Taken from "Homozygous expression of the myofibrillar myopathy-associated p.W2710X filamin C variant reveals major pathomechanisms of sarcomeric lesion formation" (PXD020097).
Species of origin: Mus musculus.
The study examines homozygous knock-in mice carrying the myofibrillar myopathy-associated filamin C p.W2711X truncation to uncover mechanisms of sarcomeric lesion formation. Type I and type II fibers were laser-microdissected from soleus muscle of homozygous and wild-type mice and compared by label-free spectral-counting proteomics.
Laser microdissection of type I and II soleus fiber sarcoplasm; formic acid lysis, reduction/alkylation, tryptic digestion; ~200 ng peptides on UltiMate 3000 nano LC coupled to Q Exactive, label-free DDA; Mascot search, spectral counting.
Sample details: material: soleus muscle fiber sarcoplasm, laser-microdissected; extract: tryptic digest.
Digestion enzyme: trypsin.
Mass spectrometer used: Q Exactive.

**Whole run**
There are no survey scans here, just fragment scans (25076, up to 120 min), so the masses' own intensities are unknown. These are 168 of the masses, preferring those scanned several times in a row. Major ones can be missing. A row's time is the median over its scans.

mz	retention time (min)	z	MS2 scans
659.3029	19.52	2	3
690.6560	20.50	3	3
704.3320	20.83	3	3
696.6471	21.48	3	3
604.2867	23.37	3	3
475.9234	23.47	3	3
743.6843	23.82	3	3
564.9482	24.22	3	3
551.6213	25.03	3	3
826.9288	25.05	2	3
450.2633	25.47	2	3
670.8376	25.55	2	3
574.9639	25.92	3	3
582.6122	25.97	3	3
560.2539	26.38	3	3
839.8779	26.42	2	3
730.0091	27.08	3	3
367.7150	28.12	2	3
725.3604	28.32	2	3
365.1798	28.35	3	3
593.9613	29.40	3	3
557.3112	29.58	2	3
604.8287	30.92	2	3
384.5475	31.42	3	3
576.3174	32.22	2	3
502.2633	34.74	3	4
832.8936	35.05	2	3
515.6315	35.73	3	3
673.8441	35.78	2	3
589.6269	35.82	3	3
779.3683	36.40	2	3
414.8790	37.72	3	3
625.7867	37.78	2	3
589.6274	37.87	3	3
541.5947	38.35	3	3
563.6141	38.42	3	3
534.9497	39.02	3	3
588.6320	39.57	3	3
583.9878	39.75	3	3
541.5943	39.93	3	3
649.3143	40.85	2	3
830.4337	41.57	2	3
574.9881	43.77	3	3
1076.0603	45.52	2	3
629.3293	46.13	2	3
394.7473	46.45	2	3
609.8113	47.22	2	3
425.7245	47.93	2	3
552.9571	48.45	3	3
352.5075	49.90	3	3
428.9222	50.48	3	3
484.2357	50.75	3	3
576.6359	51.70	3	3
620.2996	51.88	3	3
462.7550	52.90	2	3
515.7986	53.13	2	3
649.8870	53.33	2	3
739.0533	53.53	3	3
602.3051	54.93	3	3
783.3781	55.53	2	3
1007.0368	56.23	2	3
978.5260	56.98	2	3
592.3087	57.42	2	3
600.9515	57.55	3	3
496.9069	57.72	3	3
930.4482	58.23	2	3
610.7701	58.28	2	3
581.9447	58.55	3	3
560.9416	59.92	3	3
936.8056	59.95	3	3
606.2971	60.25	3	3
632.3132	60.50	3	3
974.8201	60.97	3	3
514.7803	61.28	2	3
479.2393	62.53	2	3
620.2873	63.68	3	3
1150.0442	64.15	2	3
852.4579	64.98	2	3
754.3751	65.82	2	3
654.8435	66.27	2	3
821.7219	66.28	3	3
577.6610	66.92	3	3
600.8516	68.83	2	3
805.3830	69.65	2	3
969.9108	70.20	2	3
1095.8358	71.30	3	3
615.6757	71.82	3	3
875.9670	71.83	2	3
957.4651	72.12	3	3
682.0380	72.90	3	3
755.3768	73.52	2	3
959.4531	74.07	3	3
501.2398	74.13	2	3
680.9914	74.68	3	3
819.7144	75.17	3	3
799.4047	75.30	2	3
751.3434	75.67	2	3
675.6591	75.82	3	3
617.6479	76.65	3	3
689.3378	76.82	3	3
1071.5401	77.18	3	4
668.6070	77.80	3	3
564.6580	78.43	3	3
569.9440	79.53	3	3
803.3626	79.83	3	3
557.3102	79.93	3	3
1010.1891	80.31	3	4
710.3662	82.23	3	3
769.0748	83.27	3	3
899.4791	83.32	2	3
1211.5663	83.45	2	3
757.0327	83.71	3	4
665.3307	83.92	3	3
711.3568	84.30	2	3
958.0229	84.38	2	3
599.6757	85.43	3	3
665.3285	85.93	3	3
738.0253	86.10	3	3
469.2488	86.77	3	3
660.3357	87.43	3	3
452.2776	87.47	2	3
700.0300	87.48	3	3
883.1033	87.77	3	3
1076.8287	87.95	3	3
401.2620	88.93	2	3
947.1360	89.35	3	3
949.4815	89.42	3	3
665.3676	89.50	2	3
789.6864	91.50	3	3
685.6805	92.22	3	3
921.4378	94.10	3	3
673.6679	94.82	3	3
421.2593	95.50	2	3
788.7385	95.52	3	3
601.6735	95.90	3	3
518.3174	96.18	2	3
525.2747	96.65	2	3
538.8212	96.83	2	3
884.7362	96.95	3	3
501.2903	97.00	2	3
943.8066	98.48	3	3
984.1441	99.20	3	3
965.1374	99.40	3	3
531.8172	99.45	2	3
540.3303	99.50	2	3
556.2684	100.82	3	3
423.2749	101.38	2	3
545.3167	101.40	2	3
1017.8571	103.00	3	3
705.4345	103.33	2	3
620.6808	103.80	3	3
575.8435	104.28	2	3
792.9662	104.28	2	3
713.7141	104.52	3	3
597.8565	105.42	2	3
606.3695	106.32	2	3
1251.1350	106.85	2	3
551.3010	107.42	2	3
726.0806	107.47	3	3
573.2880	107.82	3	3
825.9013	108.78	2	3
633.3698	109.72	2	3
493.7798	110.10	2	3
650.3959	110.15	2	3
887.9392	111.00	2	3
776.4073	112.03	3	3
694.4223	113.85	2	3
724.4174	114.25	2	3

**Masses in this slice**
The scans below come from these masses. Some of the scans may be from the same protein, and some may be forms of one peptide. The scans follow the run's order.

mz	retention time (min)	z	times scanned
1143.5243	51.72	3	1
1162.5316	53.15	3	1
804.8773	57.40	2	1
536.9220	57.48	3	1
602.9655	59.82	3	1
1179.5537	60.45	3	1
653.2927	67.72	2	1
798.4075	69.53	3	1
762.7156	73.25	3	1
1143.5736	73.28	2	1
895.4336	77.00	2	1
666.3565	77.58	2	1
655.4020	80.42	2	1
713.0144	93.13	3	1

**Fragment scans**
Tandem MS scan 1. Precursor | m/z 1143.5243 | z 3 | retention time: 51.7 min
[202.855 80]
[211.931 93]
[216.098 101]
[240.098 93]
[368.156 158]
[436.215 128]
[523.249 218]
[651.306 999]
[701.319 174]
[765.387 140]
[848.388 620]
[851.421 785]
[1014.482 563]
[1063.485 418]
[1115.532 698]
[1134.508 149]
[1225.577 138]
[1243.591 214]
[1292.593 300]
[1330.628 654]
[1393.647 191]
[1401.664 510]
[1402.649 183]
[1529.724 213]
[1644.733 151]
Fragment annotation: 436.215 [y4]; 523.249 [y5]; 651.306 [y7]; 851.421 [y9]; 1014.482 [y10]; 1115.532 [y11]; 1243.591 [y12]; 1330.628 [y13]; 1401.664 [y14]; 1529.724 [y15]; 701.319 [b6]; 848.388 [b7]; 1063.485 [b9]; 1134.508 [b10]; 1292.593 [b12]; 1393.647 [b13]; 1225.577 [y12-H2O]; 216.098 [int SQ]
Suggested sequence: RQESEAFSQASATSYQQQASQTYSLGASSSSR
ID confidence: very strong
From: Myomesin-1 (Myom1, Q62234)

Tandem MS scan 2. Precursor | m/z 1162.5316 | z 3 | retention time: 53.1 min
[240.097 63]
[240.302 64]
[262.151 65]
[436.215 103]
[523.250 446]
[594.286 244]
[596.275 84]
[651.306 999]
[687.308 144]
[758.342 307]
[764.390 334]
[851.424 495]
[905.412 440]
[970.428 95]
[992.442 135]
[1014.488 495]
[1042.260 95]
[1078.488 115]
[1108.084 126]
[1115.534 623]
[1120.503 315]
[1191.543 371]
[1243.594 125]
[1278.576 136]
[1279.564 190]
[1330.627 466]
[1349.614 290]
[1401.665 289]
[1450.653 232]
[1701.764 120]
Against scan 1, this peptide measures about 57.02 Da heavier. Recurring here: that scan's y5, y7, y9, y10, y11, y12, y13 and y14. Moved by the same mass: scan 1's b6 to 758.342, b7 to 905.412, b9 to 1120.503, b10 to 1191.543, b12 to 1349.614.
Fragment annotation: 262.151 [y2]; 436.215 [y4]; 523.250 [y5]; 594.286 [y6]; 651.306 [y7]; 764.390 [y8]; 851.424 [y9]; 1014.488 [y10]; 1115.534 [y11]; 1243.594 [y12]; 1330.627 [y13]; 1401.665 [y14]; 687.308 [b5]; 758.342 [b6]; 905.412 [b7]; 992.442 [b8]; 1120.503 [b9]; 1191.543 [b10]; 596.275 [b10 2+]; 1278.576 [b11]; 1349.614 [b12]; 1450.653 [b13]; 1078.488 [b19 2+]; 970.428 [b17-NH3 2+]
Suggested sequence: [Carbamidomethyl]-RQESEAFSQASATSYQQQASQTYSLGASSSSR
ID confidence: weak
From: Myomesin-1 (Myom1, Q62234), if the peptide is right

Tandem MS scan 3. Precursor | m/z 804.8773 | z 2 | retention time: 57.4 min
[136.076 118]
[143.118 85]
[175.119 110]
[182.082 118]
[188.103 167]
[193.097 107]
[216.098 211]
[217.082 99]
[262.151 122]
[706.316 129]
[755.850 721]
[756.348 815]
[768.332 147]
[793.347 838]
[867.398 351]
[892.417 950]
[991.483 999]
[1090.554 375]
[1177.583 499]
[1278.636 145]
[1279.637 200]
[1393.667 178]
Fragment annotation: 175.119 [y1]; 262.151 [y2]; 706.316 [y5]; 793.347 [y6]; 892.417 [y7]; 991.483 [y8]; 1090.554 [y9]; 1177.583 [y10]; 1278.636 [y11]; 1393.667 [y12]; 216.098 [b2]; 188.103 [a2]; 217.082 [int TD]; 1279.637 [y11 13C]
Suggested sequence: NTDTSVVVSWEESR
ID confidence: very strong
From: Myomesin-1 (Myom1, Q62234)

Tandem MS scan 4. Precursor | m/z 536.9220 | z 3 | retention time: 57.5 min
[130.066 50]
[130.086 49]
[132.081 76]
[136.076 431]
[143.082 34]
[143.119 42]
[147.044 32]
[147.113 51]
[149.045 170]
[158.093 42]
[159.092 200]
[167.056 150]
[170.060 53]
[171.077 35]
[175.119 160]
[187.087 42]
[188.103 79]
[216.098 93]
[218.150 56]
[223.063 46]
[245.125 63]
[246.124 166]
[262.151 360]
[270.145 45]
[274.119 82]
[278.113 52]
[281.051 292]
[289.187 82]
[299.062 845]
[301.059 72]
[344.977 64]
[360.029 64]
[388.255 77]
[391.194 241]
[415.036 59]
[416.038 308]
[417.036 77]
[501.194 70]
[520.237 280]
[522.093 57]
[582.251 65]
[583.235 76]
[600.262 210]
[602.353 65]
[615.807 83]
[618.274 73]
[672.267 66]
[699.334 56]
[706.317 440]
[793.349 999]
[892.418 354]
The same neutral mass as scan 3, at another charge and at about the same time. The peaks in common include that scan's b2, y1, y2, y5, y6 and y7.
Fragment annotation: 175.119 [y1]; 262.151 [y2]; 391.194 [y3]; 520.237 [y4]; 706.317 [y5]; 793.349 [y6]; 892.418 [y7]; 216.098 [b2]; 618.274 [b6]; 158.093 [y1-NH3]; 245.125 [y2-NH3]; 501.194 [b5-H2O]; 600.262 [b6-H2O]; 699.334 [b7-H2O]; 188.103 [a2]; 246.124 [int SW-CO]; 274.119 [int SW]; 159.092 [imm(W)]
Suggested sequence: NTDTSVVVSWEESR
ID confidence: very strong
From: Myomesin-1 (Myom1, Q62234)

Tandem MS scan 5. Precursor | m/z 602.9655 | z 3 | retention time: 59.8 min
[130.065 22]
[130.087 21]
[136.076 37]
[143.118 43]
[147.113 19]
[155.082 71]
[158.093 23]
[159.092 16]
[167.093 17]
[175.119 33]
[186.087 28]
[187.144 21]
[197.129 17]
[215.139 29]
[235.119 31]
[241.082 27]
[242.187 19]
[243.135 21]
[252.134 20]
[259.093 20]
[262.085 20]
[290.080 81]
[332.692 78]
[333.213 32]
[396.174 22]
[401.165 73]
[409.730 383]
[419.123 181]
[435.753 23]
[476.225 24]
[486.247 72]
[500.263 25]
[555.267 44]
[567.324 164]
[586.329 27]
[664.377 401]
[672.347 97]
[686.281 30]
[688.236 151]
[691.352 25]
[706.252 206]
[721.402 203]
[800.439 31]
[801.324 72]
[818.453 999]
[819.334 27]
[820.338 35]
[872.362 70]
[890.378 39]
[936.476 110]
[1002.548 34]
Fragment annotation: 147.113 [y1]; 333.213 [y3]; 567.324 [y5]; 664.377 [y6]; 332.692 [y6 2+]; 721.402 [y7]; 818.453 [y8]; 409.730 [y8 2+]; 290.080 [b2]; 419.123 [b3]; 706.252 [b5]; 819.334 [b6]; 890.378 [b7]; 130.087 [y1-NH3]; 800.439 [y8-H2O]; 688.236 [b5-H2O]; 801.324 [b6-H2O]; 872.362 [b7-H2O]; 262.085 [a2]; 155.082 [int PG]; 187.144 [int TI-CO]; 197.129 [int VP]; 215.139 [int TI]; 235.119 [int PH]; 241.082 [int EE-H2O]; 252.134 [int PGP]; 259.093 [int EE]; 486.247 [int PGPPH]; 159.092 [imm(W)]
Suggested sequence: C[Carbamidomethyl]EEWTIAVPGPPHSVK
ID confidence: very strong
From: Myomesin-1 (Myom1, Q62234)

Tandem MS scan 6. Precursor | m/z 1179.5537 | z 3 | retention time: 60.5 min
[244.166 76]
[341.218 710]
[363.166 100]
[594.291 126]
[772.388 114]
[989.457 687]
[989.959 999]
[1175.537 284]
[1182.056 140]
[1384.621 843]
Fragment annotation: 244.166 [y2]; 341.218 [y3]; 772.388 [y7]; 1384.621 [y12]; 989.457 [y18 2+]; 1175.537 [b11]; 594.291 [int PPQEAA]; 989.959 [y18 2+ 13C]
Suggested sequence: EVSTVSESVQEPLSSPPQEAAPEEEQSQSEPPK
ID confidence: weak
From: Myomesin-1 (Myom1, Q62234), if the peptide is right

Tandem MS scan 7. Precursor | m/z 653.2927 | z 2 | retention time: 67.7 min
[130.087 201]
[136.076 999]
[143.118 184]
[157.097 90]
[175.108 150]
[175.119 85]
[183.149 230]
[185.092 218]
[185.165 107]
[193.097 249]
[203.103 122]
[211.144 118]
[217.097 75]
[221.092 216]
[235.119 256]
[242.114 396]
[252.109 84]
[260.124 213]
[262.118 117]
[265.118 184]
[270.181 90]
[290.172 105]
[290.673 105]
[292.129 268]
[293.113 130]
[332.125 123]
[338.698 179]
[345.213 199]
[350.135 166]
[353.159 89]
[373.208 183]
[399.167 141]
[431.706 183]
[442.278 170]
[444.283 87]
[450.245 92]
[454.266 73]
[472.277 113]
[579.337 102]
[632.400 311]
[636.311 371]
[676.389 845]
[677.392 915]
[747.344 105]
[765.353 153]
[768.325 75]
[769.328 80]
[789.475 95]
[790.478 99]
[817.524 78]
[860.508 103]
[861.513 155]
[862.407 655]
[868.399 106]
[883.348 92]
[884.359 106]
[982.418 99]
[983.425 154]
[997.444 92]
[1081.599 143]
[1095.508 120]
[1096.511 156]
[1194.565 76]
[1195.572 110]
Fragment annotation: no assignments
Suggested sequence: no confident match

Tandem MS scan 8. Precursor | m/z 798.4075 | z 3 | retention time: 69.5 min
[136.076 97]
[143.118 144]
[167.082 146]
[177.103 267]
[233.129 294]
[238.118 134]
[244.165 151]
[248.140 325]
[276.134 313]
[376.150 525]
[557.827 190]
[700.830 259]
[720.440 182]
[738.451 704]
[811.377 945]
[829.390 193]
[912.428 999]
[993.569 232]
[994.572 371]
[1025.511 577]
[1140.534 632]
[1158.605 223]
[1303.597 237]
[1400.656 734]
Fragment annotation: 811.377 [y6]; 912.428 [y7]; 1025.511 [y8]; 1140.534 [y9]; 1303.597 [y10]; 1400.656 [y11]; 700.830 [y11 2+]; 738.451 [b7]; 993.569 [b10]; 720.440 [b7-H2O]; 376.150 [int PYD]; 136.076 [imm(Y)]
Suggested sequence: KKDPVAVPSAPYDITC[Carbamidomethyl]LESFR
ID confidence: strong
From: Myomesin-1 (Myom1, Q62234)

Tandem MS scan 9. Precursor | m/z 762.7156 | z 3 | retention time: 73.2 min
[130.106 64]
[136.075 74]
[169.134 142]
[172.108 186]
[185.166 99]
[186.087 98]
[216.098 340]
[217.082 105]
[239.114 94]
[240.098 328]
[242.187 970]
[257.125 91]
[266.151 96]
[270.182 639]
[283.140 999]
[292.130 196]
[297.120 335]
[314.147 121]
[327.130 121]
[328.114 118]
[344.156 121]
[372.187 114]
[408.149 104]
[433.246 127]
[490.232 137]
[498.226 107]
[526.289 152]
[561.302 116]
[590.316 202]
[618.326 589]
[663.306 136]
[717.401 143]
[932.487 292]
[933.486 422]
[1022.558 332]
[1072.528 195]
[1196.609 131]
Fragment annotation: 490.232 [y4]; 1072.528 [y10]; 270.182 [b2]; 433.246 [b3]; 561.302 [b4]; 618.326 [b5]; 717.401 [b6]; 932.487 [b8]; 216.098 [y2-H2O]; 217.082 [y2-NH3]; 344.156 [y3-H2O]; 1196.609 [b11-H2O]; 242.187 [a2]; 186.087 [int QG]; 257.125 [int QQ]; 283.140 [int PGQ]; 292.130 [int YQ]; 314.147 [int GQQ]; 372.187 [int GVNT]; 526.289 [int PVSLE]; 136.075 [imm(Y)]
Suggested sequence: [Carbamidomethyl]-VIYQGVNTPGQPVSLEGQQQS
ID confidence: weak
From: Myosin-binding protein C, slow-type (Mybpc1, D3YU50), if the peptide is right

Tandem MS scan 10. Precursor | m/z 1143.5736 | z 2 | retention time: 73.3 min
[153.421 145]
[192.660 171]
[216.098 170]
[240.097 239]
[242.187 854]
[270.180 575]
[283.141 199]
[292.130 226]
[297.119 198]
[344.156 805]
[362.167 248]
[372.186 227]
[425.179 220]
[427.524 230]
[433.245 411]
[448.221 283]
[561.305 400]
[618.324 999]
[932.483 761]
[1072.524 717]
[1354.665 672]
Fragment annotation: 362.167 [y3]; 1072.524 [y10]; 1354.665 [y13]; 270.180 [b2]; 433.245 [b3]; 561.305 [b4]; 618.324 [b5]; 932.483 [b8]; 216.098 [y2-H2O]; 344.156 [y3-H2O]; 242.187 [a2]; 283.141 [int PGQ]; 292.130 [int YQ]; 372.186 [int GVNT]; 448.221 [int YQGV]
Suggested sequence: [Carbamidomethyl]-VIYQGVNTPGQPVSLEGQQQS
ID confidence: weak
From: Myosin-binding protein C, slow-type (Mybpc1, D3YU50), if the peptide is right

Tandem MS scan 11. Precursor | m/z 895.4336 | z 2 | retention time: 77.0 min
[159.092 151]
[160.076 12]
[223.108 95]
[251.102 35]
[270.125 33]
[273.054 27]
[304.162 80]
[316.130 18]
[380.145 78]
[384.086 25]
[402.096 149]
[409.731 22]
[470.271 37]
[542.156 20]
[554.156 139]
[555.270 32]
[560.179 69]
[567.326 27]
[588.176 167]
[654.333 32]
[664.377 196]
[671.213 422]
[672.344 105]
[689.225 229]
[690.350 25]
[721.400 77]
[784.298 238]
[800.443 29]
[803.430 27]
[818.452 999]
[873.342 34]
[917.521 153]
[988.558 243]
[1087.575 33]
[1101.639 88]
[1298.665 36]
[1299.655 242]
Against scan 5, this peptide measures about 17.02 Da lighter. Shared peaks include that scan's y5, y6, y7, y8 and y8 2+. Moved by the same mass: scan 5's b2 to 273.054, b3 to 402.096, b5 to 689.225, b7 to 873.342.
Fragment annotation: 470.271 [y4]; 567.326 [y5]; 664.377 [y6]; 721.400 [y7]; 818.452 [y8]; 409.731 [y8 2+]; 917.521 [y9]; 988.558 [y10]; 1101.639 [y11]; 273.054 [b2]; 402.096 [b3]; 588.176 [b4]; 689.225 [b5]; 873.342 [b7]; 800.443 [y8-H2O]; 384.086 [b3-H2O]; 671.213 [b5-H2O]; 784.298 [b6-H2O]; 560.179 [a4]; 316.130 [int EW]; 159.092 [imm(W)]
Suggested sequence: C[Pyro-carbamidomethyl]EEWTIAVPGPPHSVK
ID confidence: moderate
From: Myomesin-1 (Myom1, Q62234), if the peptide is right

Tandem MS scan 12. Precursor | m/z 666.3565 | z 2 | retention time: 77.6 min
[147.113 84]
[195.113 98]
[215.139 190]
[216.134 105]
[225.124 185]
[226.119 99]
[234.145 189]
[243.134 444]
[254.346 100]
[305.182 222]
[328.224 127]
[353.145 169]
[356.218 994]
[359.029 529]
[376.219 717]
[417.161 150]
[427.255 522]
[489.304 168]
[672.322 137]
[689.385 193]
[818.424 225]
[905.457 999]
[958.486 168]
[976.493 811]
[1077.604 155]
Fragment annotation: 147.113 [y1]; 234.145 [y2]; 305.182 [y3]; 376.219 [y4]; 489.304 [y5]; 689.385 [y7]; 818.424 [y8]; 905.457 [y9]; 976.493 [y10]; 243.134 [b2]; 356.218 [b3]; 427.255 [b4]; 216.134 [y2-H2O]; 958.486 [y10-H2O]; 225.124 [b2-H2O]; 215.139 [a2]; 328.224 [a3]; 417.161 [int ASEE]
Suggested sequence: [Formyl]-TLLASEEAIAASK
ID confidence: strong
From: Myomesin-1 (Myom1, Q62234)

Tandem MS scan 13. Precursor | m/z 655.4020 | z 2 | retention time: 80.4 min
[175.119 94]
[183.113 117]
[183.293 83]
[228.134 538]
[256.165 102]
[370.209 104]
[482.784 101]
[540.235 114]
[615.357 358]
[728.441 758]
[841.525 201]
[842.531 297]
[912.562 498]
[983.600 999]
Fragment annotation: 175.119 [y1]; 615.357 [y5]; 728.441 [y6]; 841.525 [y7]; 912.562 [y8]; 983.600 [y9]; 228.134 [b3]; 256.165 [int GVV]
Suggested sequence: AGVVAALLNVNLR
ID confidence: very strong
From: Long-chain fatty acid transport protein 1 (Slc27a1, Q60714)

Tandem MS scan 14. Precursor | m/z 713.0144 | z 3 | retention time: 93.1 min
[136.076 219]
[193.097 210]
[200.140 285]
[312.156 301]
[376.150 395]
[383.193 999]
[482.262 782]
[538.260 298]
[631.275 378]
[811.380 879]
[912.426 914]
Relative to scan 8, the neutral mass is about 256.18 Da lighter. Shared peaks include scan 8's y6 and y7. Shifted by that mass: scan 8's b7 to 482.262 (b5 here).
Fragment annotation: 538.260 [y4]; 811.380 [y6]; 912.426 [y7]; 312.156 [b3]; 383.193 [b4]; 482.262 [b5]; 376.150 [int PYD]; 631.275 [int PSAPYD]; 136.076 [imm(Y)]
Suggested sequence: DPVAVPSAPYDITC[Carbamidomethyl]LESFR
ID confidence: strong
From: Myomesin-1 (Myom1, Q62234)

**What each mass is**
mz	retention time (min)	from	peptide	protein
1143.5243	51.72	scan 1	RQESEAFSQASATSYQQQASQTYSLGASSSSR	Myom1
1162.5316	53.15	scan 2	[Carbamidomethyl]-RQESEAFSQASATSYQQQASQTYSLGASSSSR (uncertain)	Myom1, if the peptide is right
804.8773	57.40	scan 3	NTDTSVVVSWEESR	Myom1
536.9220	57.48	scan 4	NTDTSVVVSWEESR	Myom1
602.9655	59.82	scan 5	C[Carbamidomethyl]EEWTIAVPGPPHSVK	Myom1
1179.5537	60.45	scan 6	EVSTVSESVQEPLSSPPQEAAPEEEQSQSEPPK (uncertain)	Myom1, if the peptide is right
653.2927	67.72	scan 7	no label	-
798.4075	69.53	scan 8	KKDPVAVPSAPYDITC[Carbamidomethyl]LESFR	Myom1
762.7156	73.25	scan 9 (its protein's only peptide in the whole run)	[Carbamidomethyl]-VIYQGVNTPGQPVSLEGQQQS (only a guess)	Mybpc1, if the peptide is right (rests on one peptide)
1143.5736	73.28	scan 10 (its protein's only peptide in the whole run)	[Carbamidomethyl]-VIYQGVNTPGQPVSLEGQQQS (only a guess)	Mybpc1, if the peptide is right (rests on one peptide)
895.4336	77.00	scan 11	C[Pyro-carbamidomethyl]EEWTIAVPGPPHSVK (uncertain)	Myom1, if the peptide is right
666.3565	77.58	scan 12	[Formyl]-TLLASEEAIAASK	Myom1
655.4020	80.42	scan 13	AGVVAALLNVNLR	Slc27a1
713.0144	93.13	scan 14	DPVAVPSAPYDITC[Carbamidomethyl]LESFR	Myom1

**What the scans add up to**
- Scans 1, 3, 4, 5, 8, 12 and 14: 6 peptides of Myomesin-1 (Myom1, Q62234). These scans cover residues 55-86, 181-193, 730-743, 909-929 and 1013-1028 of its 1667 residues. Scans 2, 6 and 11 may belong here too.